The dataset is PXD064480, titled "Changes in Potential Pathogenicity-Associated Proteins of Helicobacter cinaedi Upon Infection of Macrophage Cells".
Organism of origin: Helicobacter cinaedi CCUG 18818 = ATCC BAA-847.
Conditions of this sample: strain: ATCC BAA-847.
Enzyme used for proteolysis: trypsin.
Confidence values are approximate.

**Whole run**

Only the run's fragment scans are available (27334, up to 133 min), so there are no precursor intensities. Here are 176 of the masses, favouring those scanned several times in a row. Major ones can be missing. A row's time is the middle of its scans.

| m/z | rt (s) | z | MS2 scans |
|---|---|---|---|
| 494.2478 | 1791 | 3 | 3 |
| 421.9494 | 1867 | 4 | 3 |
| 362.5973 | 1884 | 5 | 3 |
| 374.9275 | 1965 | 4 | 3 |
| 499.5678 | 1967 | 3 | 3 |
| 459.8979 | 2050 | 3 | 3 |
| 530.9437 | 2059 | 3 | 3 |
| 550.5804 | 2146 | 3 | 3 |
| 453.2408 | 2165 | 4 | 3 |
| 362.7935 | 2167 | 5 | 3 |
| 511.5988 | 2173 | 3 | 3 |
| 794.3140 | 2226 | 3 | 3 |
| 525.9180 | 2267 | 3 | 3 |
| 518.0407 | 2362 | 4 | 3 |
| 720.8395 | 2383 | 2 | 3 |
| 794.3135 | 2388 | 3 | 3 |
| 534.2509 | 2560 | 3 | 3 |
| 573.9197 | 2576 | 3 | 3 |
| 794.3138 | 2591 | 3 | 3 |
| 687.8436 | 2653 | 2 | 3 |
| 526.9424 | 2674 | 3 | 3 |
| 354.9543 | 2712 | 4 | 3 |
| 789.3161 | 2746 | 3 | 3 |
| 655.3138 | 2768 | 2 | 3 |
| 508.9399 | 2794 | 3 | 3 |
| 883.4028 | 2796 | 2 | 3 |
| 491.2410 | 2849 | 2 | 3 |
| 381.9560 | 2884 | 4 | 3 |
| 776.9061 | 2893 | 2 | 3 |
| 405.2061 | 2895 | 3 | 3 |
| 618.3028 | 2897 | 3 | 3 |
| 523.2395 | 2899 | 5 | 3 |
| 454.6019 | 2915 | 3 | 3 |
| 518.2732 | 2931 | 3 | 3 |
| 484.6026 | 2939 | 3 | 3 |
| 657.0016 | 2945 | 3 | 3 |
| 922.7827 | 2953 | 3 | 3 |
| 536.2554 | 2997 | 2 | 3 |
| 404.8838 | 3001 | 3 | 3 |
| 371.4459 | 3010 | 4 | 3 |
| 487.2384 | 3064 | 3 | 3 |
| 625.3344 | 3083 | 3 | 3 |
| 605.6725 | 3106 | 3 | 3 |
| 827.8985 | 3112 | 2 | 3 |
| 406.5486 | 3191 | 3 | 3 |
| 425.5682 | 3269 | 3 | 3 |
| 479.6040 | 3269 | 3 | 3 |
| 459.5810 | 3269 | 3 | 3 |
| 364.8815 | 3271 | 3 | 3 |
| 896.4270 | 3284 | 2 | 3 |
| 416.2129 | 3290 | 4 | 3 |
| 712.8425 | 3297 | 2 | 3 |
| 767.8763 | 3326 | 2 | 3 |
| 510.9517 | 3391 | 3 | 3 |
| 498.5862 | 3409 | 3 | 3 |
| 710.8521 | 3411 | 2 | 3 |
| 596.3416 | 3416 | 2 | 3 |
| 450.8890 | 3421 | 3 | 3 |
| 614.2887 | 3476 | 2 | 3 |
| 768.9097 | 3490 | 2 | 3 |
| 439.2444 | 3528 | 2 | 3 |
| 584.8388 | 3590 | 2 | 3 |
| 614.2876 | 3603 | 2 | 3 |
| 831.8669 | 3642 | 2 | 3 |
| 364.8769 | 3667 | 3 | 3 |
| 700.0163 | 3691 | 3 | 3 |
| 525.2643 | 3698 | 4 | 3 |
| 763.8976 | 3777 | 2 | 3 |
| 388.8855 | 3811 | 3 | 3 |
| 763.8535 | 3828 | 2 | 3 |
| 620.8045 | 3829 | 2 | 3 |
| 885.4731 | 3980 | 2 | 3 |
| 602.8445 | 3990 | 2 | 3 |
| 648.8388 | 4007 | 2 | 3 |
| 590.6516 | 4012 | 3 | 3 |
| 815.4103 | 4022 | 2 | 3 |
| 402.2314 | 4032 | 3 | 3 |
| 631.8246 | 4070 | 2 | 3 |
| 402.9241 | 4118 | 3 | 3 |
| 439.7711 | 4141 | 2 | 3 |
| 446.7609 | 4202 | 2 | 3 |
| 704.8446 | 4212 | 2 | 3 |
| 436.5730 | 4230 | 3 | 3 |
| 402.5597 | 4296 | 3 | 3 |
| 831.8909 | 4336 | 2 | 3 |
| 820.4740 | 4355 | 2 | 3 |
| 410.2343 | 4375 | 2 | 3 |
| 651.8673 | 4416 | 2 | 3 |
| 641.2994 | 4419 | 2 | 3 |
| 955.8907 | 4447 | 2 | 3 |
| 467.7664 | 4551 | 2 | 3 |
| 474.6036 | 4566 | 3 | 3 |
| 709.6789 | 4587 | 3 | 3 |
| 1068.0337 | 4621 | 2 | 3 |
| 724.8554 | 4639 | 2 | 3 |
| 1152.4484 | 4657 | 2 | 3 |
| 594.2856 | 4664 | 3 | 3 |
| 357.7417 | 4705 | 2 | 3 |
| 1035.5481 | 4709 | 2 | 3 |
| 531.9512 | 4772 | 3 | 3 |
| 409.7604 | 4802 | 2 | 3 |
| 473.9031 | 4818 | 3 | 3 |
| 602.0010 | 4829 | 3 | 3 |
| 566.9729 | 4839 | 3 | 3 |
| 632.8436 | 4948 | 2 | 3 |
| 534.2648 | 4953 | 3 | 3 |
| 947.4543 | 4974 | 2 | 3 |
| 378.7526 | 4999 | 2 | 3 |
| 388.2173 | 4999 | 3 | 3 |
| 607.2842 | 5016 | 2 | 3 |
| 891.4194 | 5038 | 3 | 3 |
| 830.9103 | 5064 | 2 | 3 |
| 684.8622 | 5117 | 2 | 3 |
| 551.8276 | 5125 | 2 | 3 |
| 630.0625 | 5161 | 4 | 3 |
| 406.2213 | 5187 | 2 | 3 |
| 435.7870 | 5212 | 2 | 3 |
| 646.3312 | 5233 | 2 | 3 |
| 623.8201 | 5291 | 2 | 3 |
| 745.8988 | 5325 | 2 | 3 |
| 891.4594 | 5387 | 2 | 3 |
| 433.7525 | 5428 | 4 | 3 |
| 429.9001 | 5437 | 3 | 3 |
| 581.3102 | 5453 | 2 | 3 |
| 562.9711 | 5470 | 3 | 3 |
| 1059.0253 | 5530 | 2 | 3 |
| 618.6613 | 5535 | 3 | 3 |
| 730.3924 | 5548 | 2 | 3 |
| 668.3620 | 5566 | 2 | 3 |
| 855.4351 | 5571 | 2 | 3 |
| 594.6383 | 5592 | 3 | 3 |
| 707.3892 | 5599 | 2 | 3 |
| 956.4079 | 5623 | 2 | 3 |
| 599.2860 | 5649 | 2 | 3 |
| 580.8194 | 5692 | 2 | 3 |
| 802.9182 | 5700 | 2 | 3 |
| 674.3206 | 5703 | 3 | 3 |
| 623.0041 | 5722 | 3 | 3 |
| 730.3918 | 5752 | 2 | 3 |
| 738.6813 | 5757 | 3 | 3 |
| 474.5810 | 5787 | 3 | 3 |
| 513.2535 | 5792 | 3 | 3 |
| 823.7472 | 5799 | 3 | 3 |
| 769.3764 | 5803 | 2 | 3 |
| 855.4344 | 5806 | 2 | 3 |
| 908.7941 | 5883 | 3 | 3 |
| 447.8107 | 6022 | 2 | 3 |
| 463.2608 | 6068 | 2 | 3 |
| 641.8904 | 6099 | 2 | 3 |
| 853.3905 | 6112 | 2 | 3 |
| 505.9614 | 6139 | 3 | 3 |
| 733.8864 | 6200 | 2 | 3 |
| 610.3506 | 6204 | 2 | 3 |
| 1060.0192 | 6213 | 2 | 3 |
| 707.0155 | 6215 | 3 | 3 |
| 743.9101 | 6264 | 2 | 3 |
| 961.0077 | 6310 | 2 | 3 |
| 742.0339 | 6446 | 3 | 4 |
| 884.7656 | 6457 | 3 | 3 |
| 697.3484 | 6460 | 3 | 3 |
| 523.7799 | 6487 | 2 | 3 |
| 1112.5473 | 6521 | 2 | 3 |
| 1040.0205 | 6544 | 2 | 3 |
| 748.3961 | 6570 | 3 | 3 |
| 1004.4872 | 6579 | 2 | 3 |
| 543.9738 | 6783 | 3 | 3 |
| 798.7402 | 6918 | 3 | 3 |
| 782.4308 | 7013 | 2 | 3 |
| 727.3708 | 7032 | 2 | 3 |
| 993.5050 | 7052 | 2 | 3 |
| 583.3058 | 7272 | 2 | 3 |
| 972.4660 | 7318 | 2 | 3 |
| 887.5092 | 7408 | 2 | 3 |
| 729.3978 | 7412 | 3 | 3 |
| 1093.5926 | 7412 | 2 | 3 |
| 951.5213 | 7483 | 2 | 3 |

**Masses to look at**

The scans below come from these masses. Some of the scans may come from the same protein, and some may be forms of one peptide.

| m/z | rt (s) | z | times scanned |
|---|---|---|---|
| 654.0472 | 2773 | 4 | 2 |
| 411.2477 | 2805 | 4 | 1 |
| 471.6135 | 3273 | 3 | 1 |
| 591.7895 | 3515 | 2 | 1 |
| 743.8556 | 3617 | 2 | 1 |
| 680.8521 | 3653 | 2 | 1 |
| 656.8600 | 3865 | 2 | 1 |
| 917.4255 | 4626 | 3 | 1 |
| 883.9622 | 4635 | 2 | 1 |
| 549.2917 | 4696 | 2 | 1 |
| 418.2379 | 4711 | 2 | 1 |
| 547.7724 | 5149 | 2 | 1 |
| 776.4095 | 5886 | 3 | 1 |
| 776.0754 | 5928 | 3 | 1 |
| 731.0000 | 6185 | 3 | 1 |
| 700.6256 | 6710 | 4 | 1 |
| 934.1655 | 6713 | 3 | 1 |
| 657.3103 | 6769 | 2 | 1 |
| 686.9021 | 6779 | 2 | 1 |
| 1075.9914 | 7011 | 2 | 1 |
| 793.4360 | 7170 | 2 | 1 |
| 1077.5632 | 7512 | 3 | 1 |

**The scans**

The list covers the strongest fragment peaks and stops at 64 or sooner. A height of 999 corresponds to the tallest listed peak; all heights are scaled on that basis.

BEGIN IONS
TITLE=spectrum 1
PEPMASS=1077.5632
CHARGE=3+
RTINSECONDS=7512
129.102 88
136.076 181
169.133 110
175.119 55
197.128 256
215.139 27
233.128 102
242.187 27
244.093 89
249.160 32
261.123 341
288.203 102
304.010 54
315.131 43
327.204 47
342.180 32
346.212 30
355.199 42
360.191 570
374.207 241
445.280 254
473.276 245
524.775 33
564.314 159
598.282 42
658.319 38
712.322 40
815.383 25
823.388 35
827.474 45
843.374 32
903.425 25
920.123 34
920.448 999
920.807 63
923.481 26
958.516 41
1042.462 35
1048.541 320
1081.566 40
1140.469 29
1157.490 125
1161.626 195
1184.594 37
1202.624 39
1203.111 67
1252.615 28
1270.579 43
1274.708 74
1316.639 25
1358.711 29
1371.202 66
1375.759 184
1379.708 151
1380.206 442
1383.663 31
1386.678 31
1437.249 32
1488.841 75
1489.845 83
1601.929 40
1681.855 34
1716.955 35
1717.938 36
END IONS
Peptide call: VPYIPTGVNENMAQDIITLLKPSGDFELR (confidence 99%)
Peak labels: 136.08 is imm. Y, 169.13 is a(2), 175.12 is y(1), 197.13 is b(2), 215.14 is IT internal, 233.13 is PY-CO internal, 242.19 is LK internal, 244.09 is NE internal, 261.12 is PY internal, 288.20 is y(2), 315.13 is AQD internal, 342.18 is b(3)-H2O, 355.20 is PTGV internal, 360.19 is b(3), 374.21 is PYI internal, 445.28 is a(4), 473.28 is b(4), 524.78 is y(9)++, 564.31 is y(4), 598.28 is PTGVNE internal, 823.39 is y(7), 827.47 is b(8), 903.43 is y(8)-NH3, 920.45 is y(8), 1048.54 is y(9), 1161.63 is y(10), 1184.59 is b(11), 1274.71 is y(11), 1371.20 is y(25)-NH3++, 1375.76 is y(12), 1379.71 is y(25)++, 1380.21 is y(25)++ M+1, 1386.68 is b(13), 1488.84 is y(13), 1489.85 is y(13) M+1, 1601.93 is y(14), 1716.96 is y(15)

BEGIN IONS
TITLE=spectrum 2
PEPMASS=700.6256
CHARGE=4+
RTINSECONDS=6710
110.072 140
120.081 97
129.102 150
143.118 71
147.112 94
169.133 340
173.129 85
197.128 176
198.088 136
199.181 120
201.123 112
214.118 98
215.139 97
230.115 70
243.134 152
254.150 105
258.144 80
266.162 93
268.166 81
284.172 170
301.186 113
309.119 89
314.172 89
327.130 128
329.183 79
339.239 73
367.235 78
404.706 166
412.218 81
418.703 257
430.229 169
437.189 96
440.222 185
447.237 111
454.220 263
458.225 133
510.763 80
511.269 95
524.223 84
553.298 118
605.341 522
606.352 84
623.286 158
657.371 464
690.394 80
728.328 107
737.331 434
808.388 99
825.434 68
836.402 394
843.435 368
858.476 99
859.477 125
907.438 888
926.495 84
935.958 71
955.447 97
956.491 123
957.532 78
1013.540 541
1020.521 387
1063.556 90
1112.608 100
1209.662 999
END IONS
Peptide call: NAHNSVGGVALIEASGLPVGLGEPLYHK (confidence 99%)
Peak labels: 110.07 is imm. H, 129.10 is y(1)-H2O, 147.11 is y(1), 169.13 is PV-CO internal, 197.13 is PV internal, 214.12 is VGG internal, 215.14 is IE-CO internal, 243.13 is IE internal, 254.15 is PVG internal, 258.14 is SGL internal, 266.16 is y(2)-H2O, 268.17 is GLP internal, 284.17 is y(2), 314.17 is IEA internal, 329.18 is ASGL internal, 367.24 is GLPV internal, 418.70 is b(9)++, 437.19 is b(4), 447.24 is y(3), 454.22 is b(10)++, 510.76 is b(11)++, 511.27 is PLYH internal, 524.22 is b(5), 553.30 is PVGLGE internal, 605.34 is y(11)++, 623.29 is b(6), 657.37 is y(5), 737.33 is b(8), 836.40 is b(9), 843.44 is y(7), 907.44 is b(10), 1013.54 is y(9), 1020.52 is b(11), 1063.56 is b(23)-NH3++, 1112.61 is y(10), 1209.66 is y(11)

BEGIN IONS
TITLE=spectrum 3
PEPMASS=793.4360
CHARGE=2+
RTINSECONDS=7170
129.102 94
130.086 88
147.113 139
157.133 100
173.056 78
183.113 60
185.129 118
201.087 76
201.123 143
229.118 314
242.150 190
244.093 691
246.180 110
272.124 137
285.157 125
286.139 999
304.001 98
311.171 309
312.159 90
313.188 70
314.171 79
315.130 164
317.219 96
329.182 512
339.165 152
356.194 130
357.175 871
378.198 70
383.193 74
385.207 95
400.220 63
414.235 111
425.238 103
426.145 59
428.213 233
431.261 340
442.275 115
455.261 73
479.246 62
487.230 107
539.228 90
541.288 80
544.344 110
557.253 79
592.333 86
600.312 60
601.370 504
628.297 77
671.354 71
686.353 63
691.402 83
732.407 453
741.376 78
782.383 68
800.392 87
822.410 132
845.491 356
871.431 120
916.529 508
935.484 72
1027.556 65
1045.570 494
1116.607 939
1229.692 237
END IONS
Peptide call: LDGAIAEALMGLNAVK (confidence 99%)
Peak labels: 129.10 is y(1)-H2O, 130.09 is y(1)-NH3, 147.11 is y(1), 157.13 is AI-CO internal, 173.06 is DG internal, 185.13 is AI internal, 201.09 is AE internal, 201.12 is a(2), 229.12 is b(2), 242.15 is GAI internal, 244.09 is DGA internal, 246.18 is y(2), 272.12 is AEA internal, 285.16 is GLN internal, 286.14 is b(3), 313.19 is GAIA internal, 314.17 is IAE internal, 317.22 is y(3), 329.18 is a(4), 339.17 is b(4)-H2O, 356.19 is GLNA internal, 357.18 is b(4), 385.21 is AIAE internal, 414.24 is y(4)-NH3, 431.26 is y(4), 544.34 is y(5), 601.37 is y(6), 732.41 is y(7), 741.38 is b(8), 845.49 is y(8), 916.53 is y(9), 1027.56 is y(10)-H2O, 1045.57 is y(10), 1116.61 is y(11), 1229.69 is y(12)

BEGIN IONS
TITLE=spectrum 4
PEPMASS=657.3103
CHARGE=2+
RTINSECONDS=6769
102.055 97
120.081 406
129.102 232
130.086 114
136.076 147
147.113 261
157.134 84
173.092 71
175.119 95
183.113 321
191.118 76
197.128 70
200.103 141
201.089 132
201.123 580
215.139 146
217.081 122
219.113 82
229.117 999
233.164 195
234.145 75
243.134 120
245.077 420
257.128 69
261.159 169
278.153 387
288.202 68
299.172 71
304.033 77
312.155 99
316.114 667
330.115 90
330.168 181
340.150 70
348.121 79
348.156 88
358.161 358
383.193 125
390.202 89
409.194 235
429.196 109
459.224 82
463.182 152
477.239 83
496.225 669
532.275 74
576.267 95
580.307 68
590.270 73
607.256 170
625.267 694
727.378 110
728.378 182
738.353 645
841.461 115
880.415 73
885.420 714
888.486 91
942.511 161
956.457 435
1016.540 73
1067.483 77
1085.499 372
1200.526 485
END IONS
Peptide call: IDEAFIESMMK (confidence 99%)
Peak labels: 102.06 is imm. E, 120.08 is imm. F, 129.10 is y(1)-H2O, 130.09 is y(1)-NH3, 147.11 is y(1), 173.09 is EA-CO internal, 191.12 is AF-CO internal, 201.09 is EA internal, 201.12 is a(2), 215.14 is IE-CO internal, 217.08 is ES internal, 219.11 is AF internal, 229.12 is b(2), 233.16 is FI-CO internal, 243.13 is IE internal, 245.08 is DE internal, 261.16 is FI internal, 278.15 is y(2), 316.11 is DEA internal, 330.17 is a(3), 340.15 is b(3)-H2O, 348.12 is ESM internal, 348.16 is EAF internal, 358.16 is b(3), 390.20 is FIE internal, 409.19 is y(3), 429.20 is b(4), 463.18 is DEAF internal, 496.23 is y(4), 576.27 is b(5), 607.26 is y(5)-H2O, 625.27 is y(5), 738.35 is y(6), 885.42 is y(7), 956.46 is y(8), 1067.48 is y(9)-H2O, 1085.50 is y(9), 1200.53 is y(10)

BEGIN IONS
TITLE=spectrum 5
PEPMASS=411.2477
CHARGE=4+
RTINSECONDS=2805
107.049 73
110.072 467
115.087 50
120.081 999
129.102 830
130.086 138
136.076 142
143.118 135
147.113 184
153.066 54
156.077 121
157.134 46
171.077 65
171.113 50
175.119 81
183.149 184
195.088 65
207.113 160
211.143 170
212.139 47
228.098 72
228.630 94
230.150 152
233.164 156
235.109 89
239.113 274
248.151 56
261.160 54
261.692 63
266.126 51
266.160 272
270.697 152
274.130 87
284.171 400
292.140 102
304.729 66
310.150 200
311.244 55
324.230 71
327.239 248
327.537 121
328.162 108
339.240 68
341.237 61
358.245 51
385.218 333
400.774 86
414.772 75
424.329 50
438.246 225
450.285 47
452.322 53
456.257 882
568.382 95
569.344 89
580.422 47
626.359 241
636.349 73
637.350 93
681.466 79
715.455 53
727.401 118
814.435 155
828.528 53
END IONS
Peptide call: TKKPIIFSTGIATHK (confidence 99%)
Peak labels: 110.07 is imm. H, 120.08 is imm. F, 129.10 is y(1)-H2O, 130.09 is y(1)-NH3, 147.11 is y(1), 171.11 is b(3)-NH3++, 183.15 is PI-CO internal, 207.11 is FS-CO internal, 211.14 is PI internal, 212.14 is b(2)-H2O, 228.63 is y(4)++, 230.15 is b(2), 233.16 is IF-CO internal, 235.11 is FS internal, 239.11 is TH internal, 261.16 is IF internal, 266.16 is y(2)-H2O, 284.17 is y(2), 292.14 is ATH-H2O internal, 310.15 is ATH internal, 324.23 is PII internal, 339.24 is KPI internal, 341.24 is b(6)++, 358.25 is b(3), 385.22 is y(3), 414.77 is b(7)++, 438.25 is y(4)-H2O, 452.32 is KPII internal, 456.26 is y(4), 568.38 is b(5), 569.34 is y(5), 626.36 is y(6), 681.47 is b(6), 727.40 is y(7), 814.44 is y(8), 828.53 is b(7)

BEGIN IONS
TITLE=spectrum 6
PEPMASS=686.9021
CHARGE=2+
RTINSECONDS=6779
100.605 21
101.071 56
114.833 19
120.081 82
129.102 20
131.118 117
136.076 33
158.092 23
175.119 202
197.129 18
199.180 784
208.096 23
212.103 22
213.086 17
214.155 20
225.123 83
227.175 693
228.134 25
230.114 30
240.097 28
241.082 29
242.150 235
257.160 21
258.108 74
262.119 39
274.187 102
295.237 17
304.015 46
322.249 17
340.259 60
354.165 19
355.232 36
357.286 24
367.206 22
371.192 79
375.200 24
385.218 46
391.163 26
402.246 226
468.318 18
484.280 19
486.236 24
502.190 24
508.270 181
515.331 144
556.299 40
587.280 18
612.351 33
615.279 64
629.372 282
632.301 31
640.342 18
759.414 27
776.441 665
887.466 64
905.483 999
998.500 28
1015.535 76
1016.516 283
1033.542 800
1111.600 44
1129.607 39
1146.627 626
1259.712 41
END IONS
Peptide call: LLLQEFNIQVR (confidence 99%)
Peak labels: 101.07 is imm. Q, 120.08 is imm. F, 158.09 is y(1)-NH3, 175.12 is y(1), 199.18 is a(2), 214.16 is LQ-CO internal, 227.18 is b(2), 228.13 is NI internal, 230.11 is QE-CO internal, 240.10 is QE-H2O internal, 242.15 is LQ internal, 257.16 is y(2)-NH3, 258.11 is QE internal, 262.12 is FN internal, 274.19 is y(2), 322.25 is b(3)-H2O, 340.26 is b(3), 355.23 is LLQ internal, 371.19 is LQE internal, 375.20 is FNI internal, 385.22 is y(3)-NH3, 391.16 is EFN internal, 402.25 is y(3), 468.32 is b(4), 484.28 is LLQE internal, 508.27 is y(8)-H2O++, 515.33 is y(4), 612.35 is y(5)-NH3, 629.37 is y(5), 759.41 is y(6)-NH3, 776.44 is y(6), 887.47 is y(7)-H2O, 905.48 is y(7), 1015.54 is y(8)-H2O, 1016.52 is y(8)-NH3, 1033.54 is y(8), 1129.61 is y(9)-NH3, 1146.63 is y(9), 1259.71 is y(10)

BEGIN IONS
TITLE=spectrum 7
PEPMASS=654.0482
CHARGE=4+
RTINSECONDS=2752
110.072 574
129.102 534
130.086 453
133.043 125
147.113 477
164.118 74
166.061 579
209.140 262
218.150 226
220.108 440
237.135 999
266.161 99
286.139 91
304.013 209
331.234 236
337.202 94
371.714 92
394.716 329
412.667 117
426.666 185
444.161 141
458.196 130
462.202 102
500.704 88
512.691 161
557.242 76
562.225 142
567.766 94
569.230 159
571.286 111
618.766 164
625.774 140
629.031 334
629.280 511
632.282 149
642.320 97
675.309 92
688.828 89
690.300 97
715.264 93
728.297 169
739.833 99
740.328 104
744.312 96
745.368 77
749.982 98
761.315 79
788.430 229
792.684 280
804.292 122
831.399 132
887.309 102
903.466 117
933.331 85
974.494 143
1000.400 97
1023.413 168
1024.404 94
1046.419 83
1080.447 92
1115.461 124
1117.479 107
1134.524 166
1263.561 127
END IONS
Peptide call: no peptide assigned

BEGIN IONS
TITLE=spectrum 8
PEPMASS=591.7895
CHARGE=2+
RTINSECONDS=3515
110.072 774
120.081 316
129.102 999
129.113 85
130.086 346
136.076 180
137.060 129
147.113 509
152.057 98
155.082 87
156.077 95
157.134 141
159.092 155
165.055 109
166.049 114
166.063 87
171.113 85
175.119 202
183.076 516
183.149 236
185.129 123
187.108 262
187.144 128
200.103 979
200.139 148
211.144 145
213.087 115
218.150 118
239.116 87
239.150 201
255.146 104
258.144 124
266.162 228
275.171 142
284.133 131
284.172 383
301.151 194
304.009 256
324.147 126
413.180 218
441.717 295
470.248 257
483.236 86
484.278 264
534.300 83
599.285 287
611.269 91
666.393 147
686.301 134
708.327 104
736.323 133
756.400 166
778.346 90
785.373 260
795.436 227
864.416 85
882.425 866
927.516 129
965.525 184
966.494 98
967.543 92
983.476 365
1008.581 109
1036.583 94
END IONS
Peptide call: AQTPWEWHK (confidence 99%)
Peak labels: 110.07 is imm. H, 129.10 is y(1)-H2O, 130.09 is y(1)-NH3, 147.11 is y(1), 159.09 is imm. W, 183.08 is b(2)-NH3, 200.10 is b(2), 266.16 is y(2)-H2O, 284.17 is y(2), 301.15 is b(3), 324.15 is WH internal, 413.18 is PWE internal, 441.72 is y(6)++, 470.25 is y(3), 483.24 is y(7)-H2O++, 736.32 is PWEWH internal, 785.37 is y(5), 864.42 is y(6)-H2O, 882.43 is y(6), 983.48 is y(7)

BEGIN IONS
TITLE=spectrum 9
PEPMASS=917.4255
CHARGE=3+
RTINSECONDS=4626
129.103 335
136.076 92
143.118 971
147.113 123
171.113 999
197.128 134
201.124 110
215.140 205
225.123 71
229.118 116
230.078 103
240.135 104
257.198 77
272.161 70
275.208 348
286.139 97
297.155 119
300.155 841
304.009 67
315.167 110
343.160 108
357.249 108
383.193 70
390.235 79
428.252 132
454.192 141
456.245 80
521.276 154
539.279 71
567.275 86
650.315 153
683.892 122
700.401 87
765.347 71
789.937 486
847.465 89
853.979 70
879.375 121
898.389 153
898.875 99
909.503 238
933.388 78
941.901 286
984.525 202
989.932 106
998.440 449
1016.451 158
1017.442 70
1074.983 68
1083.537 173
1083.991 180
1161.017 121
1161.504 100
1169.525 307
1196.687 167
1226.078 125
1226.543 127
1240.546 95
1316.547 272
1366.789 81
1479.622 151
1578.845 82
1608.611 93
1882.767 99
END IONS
Peptide call: AVEIGDGILSSTQYGNEHNDEMDKK (confidence 99%)
Peak labels: 129.10 is y(1)-H2O, 136.08 is imm. Y, 143.12 is a(2), 147.11 is y(1), 171.11 is b(2), 201.12 is LS internal, 229.12 is VE internal, 230.08 is ND internal, 257.20 is y(2)-H2O, 272.16 is a(3), 275.21 is y(2), 286.14 is IGD internal, 300.16 is b(3), 343.16 is IGDG internal, 390.24 is y(3), 521.28 is y(4), 567.28 is b(6)-H2O, 650.32 is y(5), 765.35 is y(6), 879.38 is y(7), 898.39 is y(15)++, 933.39 is y(16)-NH3++, 941.90 is y(16)++, 989.93 is y(17)-NH3++, 998.44 is y(17)++, 1016.45 is y(8), 1074.98 is y(19)-NH3++, 1161.02 is y(21)-NH3++, 1169.53 is y(21)++, 1226.08 is y(22)++, 1316.55 is y(11), 1479.62 is y(12), 1882.77 is y(16)

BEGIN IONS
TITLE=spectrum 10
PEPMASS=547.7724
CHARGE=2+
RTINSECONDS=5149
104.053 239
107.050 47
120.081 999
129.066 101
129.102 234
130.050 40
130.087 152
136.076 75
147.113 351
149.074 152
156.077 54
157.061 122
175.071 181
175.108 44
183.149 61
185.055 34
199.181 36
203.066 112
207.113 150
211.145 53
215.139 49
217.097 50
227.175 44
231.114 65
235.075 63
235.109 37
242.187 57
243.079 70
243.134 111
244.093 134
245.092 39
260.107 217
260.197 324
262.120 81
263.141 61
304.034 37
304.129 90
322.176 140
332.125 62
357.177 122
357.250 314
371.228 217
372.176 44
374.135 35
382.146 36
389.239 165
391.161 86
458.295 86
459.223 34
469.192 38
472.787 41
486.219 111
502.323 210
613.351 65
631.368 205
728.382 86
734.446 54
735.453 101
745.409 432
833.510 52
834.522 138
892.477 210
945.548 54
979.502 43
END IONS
Peptide call: unidentified

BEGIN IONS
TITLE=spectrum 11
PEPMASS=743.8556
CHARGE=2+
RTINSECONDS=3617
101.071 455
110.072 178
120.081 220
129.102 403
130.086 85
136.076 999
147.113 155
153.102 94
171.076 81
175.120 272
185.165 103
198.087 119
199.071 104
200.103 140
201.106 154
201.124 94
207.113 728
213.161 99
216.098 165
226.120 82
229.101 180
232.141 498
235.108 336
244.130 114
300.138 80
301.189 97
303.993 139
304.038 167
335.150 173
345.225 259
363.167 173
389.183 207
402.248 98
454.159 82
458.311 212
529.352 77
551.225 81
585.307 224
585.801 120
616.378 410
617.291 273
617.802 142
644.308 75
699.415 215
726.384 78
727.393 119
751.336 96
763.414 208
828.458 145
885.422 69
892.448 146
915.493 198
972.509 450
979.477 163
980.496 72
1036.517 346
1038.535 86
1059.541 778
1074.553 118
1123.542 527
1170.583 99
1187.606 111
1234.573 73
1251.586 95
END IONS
Peptide call: no reliable match

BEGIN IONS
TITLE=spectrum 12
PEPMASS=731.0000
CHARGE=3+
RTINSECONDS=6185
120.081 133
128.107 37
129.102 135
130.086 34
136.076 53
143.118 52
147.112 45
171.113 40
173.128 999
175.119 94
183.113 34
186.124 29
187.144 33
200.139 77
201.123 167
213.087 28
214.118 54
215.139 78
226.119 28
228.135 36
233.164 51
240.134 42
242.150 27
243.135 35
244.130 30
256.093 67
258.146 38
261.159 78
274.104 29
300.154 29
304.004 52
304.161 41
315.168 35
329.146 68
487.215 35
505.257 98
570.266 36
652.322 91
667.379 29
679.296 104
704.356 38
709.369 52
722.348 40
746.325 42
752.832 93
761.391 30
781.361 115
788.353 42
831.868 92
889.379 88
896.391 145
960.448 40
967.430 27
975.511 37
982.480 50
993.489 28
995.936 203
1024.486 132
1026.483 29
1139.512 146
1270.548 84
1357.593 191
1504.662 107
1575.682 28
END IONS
Peptide call: SLGGVDSAFSMDKDEFGAMAR (confidence 99%)
Peak labels: 120.08 is imm. F, 143.12 is LG-CO internal, 171.11 is LG internal, 173.13 is a(2), 175.12 is y(1), 183.11 is b(2)-H2O, 201.12 is b(2), 214.12 is GGV internal, 228.14 is LGG internal, 240.13 is b(3)-H2O, 244.13 is DK internal, 256.09 is DSA-H2O internal, 258.15 is b(3), 274.10 is DSA internal, 315.17 is b(4), 329.15 is GGVD internal, 505.26 is y(5), 570.27 is y(10)++, 652.32 is y(6), 679.30 is y(12)++, 752.83 is y(13)++, 781.36 is y(7), 788.35 is y(14)++, 831.87 is y(15)++, 889.38 is y(16)++, 896.39 is y(8), 967.43 is y(18)++, 995.94 is y(19)++, 1024.49 is y(9), 1139.51 is y(10), 1270.55 is y(11), 1357.59 is y(12), 1504.66 is y(13), 1575.68 is y(14)

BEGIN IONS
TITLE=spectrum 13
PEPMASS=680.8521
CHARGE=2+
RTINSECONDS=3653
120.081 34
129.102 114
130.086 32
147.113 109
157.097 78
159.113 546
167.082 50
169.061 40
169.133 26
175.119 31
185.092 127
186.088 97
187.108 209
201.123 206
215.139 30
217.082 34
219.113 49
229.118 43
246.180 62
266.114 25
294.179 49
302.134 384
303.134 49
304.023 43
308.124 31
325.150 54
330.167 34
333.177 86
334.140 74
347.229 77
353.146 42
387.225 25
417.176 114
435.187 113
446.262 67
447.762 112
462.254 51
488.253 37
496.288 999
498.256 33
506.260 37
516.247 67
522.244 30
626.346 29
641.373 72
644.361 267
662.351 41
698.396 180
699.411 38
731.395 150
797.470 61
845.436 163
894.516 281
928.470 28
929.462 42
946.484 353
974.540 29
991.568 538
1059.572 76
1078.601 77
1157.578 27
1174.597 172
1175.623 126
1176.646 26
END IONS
Peptide call: SVDITNSPTLGEK (confidence 99%)
Peak labels: 129.10 is y(1)-H2O, 130.09 is y(1)-NH3, 147.11 is y(1), 159.11 is a(2), 187.11 is b(2), 302.13 is b(3), 330.17 is DIT internal, 333.18 is y(3), 446.26 is y(4), 498.26 is b(5)-H2O, 626.35 is y(6)-H2O, 644.36 is y(6), 731.40 is y(7), 845.44 is y(8), 928.47 is y(9)-H2O, 929.46 is y(9)-NH3, 946.48 is y(9), 1059.57 is y(10), 1157.58 is y(11)-NH3, 1174.60 is y(11)
Likely co-fragmented peptide: ANPSPPVGPALGQR, 2+, precursor 680.87. Ions: 175.12 is y(1), 186.09 is b(2), 641.37 is y(6), 698.40 is y(7), 894.52 is y(9), 991.57 is y(10), 1078.60 is y(11)

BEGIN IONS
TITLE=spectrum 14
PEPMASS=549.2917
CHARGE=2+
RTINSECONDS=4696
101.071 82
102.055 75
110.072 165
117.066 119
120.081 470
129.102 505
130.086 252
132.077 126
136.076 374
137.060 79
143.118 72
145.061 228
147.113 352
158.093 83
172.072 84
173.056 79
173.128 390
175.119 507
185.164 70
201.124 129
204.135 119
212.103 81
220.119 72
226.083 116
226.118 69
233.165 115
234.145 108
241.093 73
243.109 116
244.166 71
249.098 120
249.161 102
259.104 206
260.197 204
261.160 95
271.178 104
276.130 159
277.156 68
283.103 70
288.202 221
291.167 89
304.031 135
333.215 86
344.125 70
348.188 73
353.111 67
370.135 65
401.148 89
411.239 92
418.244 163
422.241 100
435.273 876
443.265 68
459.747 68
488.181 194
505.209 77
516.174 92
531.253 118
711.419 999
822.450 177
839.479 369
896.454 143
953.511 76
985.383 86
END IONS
Peptide call: SGNQYIFLR (confidence 99%)
Peak labels: 101.07 is imm. Q, 117.07 is a(2), 120.08 is imm. F, 136.08 is imm. Y, 145.06 is b(2), 158.09 is y(1)-NH3, 172.07 is GN internal, 175.12 is y(1), 233.17 is IF-CO internal, 241.09 is b(3)-H2O, 243.11 is NQ internal, 249.16 is YI-CO internal, 259.10 is b(3), 261.16 is IF internal, 271.18 is y(2)-NH3, 277.16 is YI internal, 288.20 is y(2), 370.14 is b(4)-NH3, 418.24 is y(3)-NH3, 435.27 is y(3), 711.42 is y(5), 822.45 is y(6)-NH3, 839.48 is y(6)

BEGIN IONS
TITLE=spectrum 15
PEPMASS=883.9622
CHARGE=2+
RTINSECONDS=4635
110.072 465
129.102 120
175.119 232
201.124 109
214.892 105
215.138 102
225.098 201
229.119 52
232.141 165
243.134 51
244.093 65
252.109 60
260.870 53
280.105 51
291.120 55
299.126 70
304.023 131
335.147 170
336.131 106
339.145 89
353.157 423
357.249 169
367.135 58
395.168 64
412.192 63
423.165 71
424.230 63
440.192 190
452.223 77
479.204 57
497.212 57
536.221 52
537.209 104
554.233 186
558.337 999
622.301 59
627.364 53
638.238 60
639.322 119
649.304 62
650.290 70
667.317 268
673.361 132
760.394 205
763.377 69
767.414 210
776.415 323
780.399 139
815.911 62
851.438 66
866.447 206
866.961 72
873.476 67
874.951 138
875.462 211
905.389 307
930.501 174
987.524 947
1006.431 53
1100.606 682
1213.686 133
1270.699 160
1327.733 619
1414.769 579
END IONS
Peptide call: TNHSGGILGGISN[Deamidated]GNIVR (confidence 98%)
Peak labels: 110.07 is imm. H, 175.12 is y(1), 201.12 is IS internal, 225.10 is HS internal, 252.11 is NH internal, 335.15 is b(3)-H2O, 336.13 is b(3)-NH3, 353.16 is b(3), 412.19 is a(4), 423.17 is b(4)-NH3, 440.19 is b(4), 479.20 is b(5)-H2O, 497.21 is b(5), 536.22 is b(6)-H2O, 537.21 is b(6)-NH3, 554.23 is b(6), 558.34 is y(5), 639.32 is a(7), 649.30 is b(7)-H2O, 650.29 is b(7)-NH3, 667.32 is b(7), 673.36 is y(6), 760.39 is y(7), 763.38 is b(8)-NH3, 767.41 is y(16)-H2O++, 776.42 is y(16)++, 780.40 is b(8), 873.48 is y(8), 874.95 is prec-H2O++, 930.50 is y(9), 987.52 is y(10), 1100.61 is y(11), 1213.69 is y(12), 1270.70 is y(13), 1327.73 is y(14), 1414.77 is y(15)

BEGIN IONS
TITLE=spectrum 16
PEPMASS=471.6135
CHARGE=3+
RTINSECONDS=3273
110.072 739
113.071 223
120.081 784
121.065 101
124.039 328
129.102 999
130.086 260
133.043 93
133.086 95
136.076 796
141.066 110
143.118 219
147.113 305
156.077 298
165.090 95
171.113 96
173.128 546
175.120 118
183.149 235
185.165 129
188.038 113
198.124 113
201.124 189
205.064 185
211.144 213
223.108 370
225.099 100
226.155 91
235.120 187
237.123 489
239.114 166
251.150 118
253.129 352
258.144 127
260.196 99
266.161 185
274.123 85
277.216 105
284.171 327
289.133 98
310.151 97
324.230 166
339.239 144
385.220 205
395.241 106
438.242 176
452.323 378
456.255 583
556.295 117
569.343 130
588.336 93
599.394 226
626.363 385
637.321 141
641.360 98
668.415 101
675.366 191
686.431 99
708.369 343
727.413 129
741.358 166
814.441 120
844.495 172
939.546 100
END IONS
Compared with scan 5, the neutral mass is about 229.14 Da lighter. Recurring here: scan 5's y(1), y(2), y(3), y(4), y(5), y(6), y(7) and y(8). Moved by the same mass: that scan's b(5) to 339.24 (b(3) here), b(6) to 452.32 (b(4) here), b(7) to 599.39 (b(5) here).
Peptide call: KPIIFSTGIATHK (confidence 99%)
Peak labels: 110.07 is imm. H, 120.08 is imm. F, 129.10 is y(1)-H2O, 130.09 is y(1)-NH3, 147.11 is y(1), 226.16 is b(2), 266.16 is y(2)-H2O, 284.17 is y(2), 310.15 is ATH internal, 324.23 is PII internal, 339.24 is b(3), 385.22 is y(3), 438.24 is y(4)-H2O, 452.32 is b(4), 456.26 is y(4), 569.34 is y(5), 599.39 is b(5), 626.36 is y(6), 668.42 is b(6)-H2O, 686.43 is b(6), 727.41 is y(7), 814.44 is y(8), 844.50 is b(8)

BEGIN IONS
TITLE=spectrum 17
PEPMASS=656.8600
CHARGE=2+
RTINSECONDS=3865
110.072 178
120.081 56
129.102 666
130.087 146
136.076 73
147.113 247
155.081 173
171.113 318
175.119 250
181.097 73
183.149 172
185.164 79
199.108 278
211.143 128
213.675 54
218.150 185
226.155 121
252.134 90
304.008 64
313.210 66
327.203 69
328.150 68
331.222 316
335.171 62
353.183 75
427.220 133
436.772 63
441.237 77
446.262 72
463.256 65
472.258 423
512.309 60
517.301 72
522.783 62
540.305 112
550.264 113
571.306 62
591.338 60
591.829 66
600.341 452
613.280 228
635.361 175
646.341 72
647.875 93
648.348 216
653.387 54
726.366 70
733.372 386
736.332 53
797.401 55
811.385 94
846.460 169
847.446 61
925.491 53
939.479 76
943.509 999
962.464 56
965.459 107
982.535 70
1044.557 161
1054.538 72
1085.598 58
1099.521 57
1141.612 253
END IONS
Peptide call: not identified

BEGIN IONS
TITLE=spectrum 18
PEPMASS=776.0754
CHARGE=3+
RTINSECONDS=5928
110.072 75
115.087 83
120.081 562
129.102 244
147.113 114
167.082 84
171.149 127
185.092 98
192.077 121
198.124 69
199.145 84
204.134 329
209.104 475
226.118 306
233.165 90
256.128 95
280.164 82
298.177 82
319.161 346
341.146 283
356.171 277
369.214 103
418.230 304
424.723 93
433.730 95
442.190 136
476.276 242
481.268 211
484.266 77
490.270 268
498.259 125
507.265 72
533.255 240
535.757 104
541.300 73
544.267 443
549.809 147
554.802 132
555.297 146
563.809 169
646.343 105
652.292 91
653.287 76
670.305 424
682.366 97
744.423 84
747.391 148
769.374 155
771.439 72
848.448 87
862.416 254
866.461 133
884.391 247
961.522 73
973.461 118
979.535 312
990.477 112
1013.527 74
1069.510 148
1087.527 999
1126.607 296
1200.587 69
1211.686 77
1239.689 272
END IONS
Peptide call: AHFKPTPSIFLPQDTLDVN[Deamidated]GK (confidence 99%)
Peak labels: 110.07 is imm. H, 120.08 is imm. F, 129.10 is y(1)-H2O, 147.11 is y(1), 167.08 is PS-H2O internal, 185.09 is PS internal, 198.12 is PQ-CO internal, 204.13 is y(2), 209.10 is b(2), 226.12 is PQ internal, 280.16 is PSI-H2O internal, 298.18 is PSI internal, 319.16 is y(3), 341.15 is PQD internal, 356.17 is b(3), 418.23 is y(4), 424.72 is b(8)-H2O++, 433.73 is b(8)++, 442.19 is PQDT internal, 481.27 is b(9)-H2O++, 484.27 is b(4), 490.27 is b(9)++, 533.26 is y(5), 535.76 is y(10)-NH3++, 544.27 is y(10)++, 554.80 is b(10)-H2O++, 555.30 is b(10)-NH3++, 563.81 is b(10)++, 646.34 is y(6), 670.31 is PQDTLD internal, 682.37 is b(6), 747.39 is y(7), 848.45 is b(8)-H2O, 862.42 is y(8), 866.46 is b(8), 961.52 is b(9)-H2O, 979.54 is b(9), 990.48 is y(9), 1069.51 is y(10)-H2O, 1087.53 is y(10), 1126.61 is b(10), 1211.69 is a(11), 1239.69 is b(11)

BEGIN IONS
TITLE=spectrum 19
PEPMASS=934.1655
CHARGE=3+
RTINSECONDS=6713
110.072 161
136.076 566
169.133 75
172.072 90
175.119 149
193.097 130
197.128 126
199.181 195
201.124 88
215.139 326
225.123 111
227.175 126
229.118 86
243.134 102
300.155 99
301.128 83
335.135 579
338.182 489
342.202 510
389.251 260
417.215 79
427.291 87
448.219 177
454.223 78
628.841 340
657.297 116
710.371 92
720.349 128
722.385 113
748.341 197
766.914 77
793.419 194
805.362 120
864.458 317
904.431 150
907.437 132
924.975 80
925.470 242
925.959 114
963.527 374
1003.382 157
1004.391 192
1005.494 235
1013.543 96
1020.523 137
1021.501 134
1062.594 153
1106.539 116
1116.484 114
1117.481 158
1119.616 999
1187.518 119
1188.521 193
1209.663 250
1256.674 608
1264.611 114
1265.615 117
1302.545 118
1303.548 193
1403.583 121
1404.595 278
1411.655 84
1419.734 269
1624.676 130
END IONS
Peptide call: NAHNSVGGVALIEASGLPVGLGEPLYHK at M+1 (confidence 60%); or another sequence or form (confidence 40%)
Peak labels: 110.07 is imm. H, 136.08 is imm. Y, 454.22 is b(10)++, 907.44 is b(10), 1013.54 is y(9), 1020.52 is b(11), 1209.66 is y(11)

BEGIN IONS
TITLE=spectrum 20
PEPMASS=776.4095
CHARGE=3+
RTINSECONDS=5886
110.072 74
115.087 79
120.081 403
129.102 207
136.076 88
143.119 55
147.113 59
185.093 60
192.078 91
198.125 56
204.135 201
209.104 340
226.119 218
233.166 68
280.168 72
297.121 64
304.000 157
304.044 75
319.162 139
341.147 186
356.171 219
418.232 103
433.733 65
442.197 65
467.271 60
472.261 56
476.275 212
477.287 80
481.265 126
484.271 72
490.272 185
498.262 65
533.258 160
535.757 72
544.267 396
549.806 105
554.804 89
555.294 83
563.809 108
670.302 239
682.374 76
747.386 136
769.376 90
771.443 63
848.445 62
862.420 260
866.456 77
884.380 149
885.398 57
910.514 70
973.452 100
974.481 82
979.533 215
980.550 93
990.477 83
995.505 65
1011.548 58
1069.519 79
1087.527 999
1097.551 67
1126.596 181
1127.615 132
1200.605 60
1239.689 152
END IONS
Peptide call: AHFKPTPSIFLPQDTLDVN[Deamidated]GK at M+1 (confidence 90%)
Peak labels: 110.07 is imm. H, 120.08 is imm. F, 129.10 is y(1)-H2O, 147.11 is y(1), 185.09 is PS internal, 198.13 is PQ-CO internal, 204.14 is y(2), 209.10 is b(2), 226.12 is PQ internal, 319.16 is y(3), 341.15 is PQD internal, 356.17 is b(3), 418.23 is y(4), 433.73 is b(8)++, 442.20 is PQDT internal, 481.27 is b(9)-H2O++, 484.27 is b(4), 490.27 is b(9)++, 533.26 is y(5), 535.76 is y(10)-NH3++, 544.27 is y(10)++, 554.80 is b(10)-H2O++, 555.29 is b(10)-NH3++, 563.81 is b(10)++, 670.30 is PQDTLD internal, 682.37 is b(6), 747.39 is y(7), 848.45 is b(8)-H2O, 862.42 is y(8), 866.46 is b(8), 973.45 is y(9)-NH3, 979.53 is b(9), 990.48 is y(9), 1069.52 is y(10)-H2O, 1087.53 is y(10), 1126.60 is b(10), 1200.61 is y(11), 1239.69 is b(11)

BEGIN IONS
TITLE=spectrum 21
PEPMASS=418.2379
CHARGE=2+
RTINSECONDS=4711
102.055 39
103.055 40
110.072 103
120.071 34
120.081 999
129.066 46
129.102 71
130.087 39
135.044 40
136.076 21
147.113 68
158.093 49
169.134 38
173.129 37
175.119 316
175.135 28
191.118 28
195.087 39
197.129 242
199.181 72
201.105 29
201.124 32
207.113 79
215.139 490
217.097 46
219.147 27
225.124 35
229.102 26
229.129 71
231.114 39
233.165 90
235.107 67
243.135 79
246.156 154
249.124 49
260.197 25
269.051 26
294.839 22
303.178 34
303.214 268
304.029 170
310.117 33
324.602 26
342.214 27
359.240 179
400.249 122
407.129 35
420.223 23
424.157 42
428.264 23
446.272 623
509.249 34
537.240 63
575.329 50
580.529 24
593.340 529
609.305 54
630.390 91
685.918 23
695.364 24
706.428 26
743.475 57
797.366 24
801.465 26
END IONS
Peptide call: ELFSLAR (confidence 99%)
Peak labels: 102.06 is a(1), 120.08 is imm. F, 158.09 is y(1)-NH3, 173.13 is SL-CO internal, 175.12 is y(1), 201.12 is SL internal, 207.11 is FS-CO internal, 215.14 is a(2), 217.10 is FS-H2O internal, 225.12 is b(2)-H2O, 229.13 is y(2)-NH3, 235.11 is FS internal, 243.14 is b(2), 246.16 is y(2), 342.21 is y(3)-NH3, 359.24 is y(3), 428.26 is y(4)-H2O, 446.27 is y(4), 575.33 is y(5)-H2O, 593.34 is y(5), 706.43 is y(6)

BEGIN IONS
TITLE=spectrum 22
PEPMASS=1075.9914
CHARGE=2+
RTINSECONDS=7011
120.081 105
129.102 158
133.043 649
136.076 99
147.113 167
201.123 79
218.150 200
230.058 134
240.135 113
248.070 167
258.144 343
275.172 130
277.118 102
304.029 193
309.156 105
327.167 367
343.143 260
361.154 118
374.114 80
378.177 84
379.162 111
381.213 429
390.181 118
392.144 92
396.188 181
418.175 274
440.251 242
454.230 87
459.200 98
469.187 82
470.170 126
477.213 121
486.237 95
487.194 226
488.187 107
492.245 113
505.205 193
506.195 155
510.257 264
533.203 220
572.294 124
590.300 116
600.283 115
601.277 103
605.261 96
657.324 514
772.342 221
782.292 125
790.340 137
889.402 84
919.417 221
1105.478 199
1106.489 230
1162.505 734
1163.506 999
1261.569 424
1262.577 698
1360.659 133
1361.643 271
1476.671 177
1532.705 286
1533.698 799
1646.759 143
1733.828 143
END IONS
Peptide call: SGIC[Carbamidomethyl]SIGDVVGGEFDFEYAK at M+1 (confidence 99%)
Peak labels: 120.08 is imm. F, 129.10 is y(1)-H2O, 133.04 is imm. C(cam), 136.08 is imm. Y, 147.11 is y(1), 201.12 is y(2)-NH3, 218.15 is y(2), 230.06 is C[Carbamidomethyl]S-H2O internal, 240.14 is b(3)-H2O, 248.07 is C[Carbamidomethyl]S internal, 258.14 is b(3), 277.12 is EF internal, 343.14 is IC[Carbamidomethyl]S-H2O internal, 361.15 is IC[Carbamidomethyl]S internal, 381.21 is y(3), 390.18 is a(4), 392.14 is EFD internal, 418.18 is b(4), 477.21 is a(5), 487.19 is b(5)-H2O, 492.25 is y(4)-H2O, 505.21 is b(5), 510.26 is y(4), 600.28 is b(6)-H2O, 657.32 is y(5), 790.34 is b(8), 889.40 is b(9), 919.42 is y(7), 1105.48 is y(9), 1106.49 is y(9) M+1, 1162.51 is y(10), 1163.51 is y(10) M+1, 1261.57 is y(11), 1262.58 is y(11) M+1

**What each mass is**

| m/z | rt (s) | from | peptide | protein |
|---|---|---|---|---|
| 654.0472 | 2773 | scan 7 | no label | - |
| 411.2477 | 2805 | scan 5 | TKKPIIFSTGIATHK | pseI |
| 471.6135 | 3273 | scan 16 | KPIIFSTGIATHK | pseI |
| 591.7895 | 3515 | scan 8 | AQTPWEWHK | pseI |
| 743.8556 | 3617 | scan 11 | no label | - |
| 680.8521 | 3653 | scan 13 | SVDITNSPTLGEK | Permease, YjgP/YjgQ family (A0ABN0BCQ5) |
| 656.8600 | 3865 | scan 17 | no label | - |
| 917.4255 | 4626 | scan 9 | AVEIGDGILSSTQYGNEHNDEMDKK | aroC |
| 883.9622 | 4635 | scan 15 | TNHSGGILGGISN[Deamidated]GNIVR | aroC |
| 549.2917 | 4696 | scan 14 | SGNQYIFLR | Permease, YjgP/YjgQ family (A0ABN0BCQ5) |
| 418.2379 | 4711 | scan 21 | ELFSLAR | pseI |
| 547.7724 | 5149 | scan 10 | no label | - |
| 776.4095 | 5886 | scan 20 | AHFKPTPSIFLPQDTLDVN[Deamidated]GK at M+1 | aroC |
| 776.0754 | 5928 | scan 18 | AHFKPTPSIFLPQDTLDVN[Deamidated]GK | aroC |
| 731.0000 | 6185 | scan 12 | SLGGVDSAFSMDKDEFGAMAR | pseI |
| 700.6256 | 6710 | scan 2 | NAHNSVGGVALIEASGLPVGLGEPLYHK | aroC |
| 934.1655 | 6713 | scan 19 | NAHNSVGGVALIEASGLPVGLGEPLYHK at M+1 (uncertain) | aroC, if the peptide is right |
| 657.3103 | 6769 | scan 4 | IDEAFIESMMK | aroC |
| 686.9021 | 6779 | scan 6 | LLLQEFNIQVR | aroC |
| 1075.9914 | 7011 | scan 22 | SGIC[Carbamidomethyl]SIGDVVGGEFDFEYAK at M+1 | aroC |
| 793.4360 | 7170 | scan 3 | LDGAIAEALMGLNAVK | aroC |
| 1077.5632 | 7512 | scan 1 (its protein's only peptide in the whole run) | VPYIPTGVNENMAQDIITLLKPSGDFELR | secF (rests on one peptide) |

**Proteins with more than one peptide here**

- Scans 2, 3, 4, 6, 9, 15, 18, 20 and 22: 8 peptides of Chorismate synthase (aroC, A0AAI8MKS7). These scans cover residues 34-44, 141-171, 195-263, 267-284 and 287-307 of its 360 residues. Scan 19 may belong here too.
- Scans 5, 8, 12, 16 and 21: 5 peptides of Pseudaminic acid synthase (pseI, A0AAI8QI05). These scans cover residues 75-90, 136-150 and 234-254 of its 339 residues.
- Scans 13 and 14: 2 peptides of Permease, YjgP/YjgQ family (HCCG_01695, A0ABN0BCQ5). These scans cover residues 143-151 and 200-212 of its 358 residues.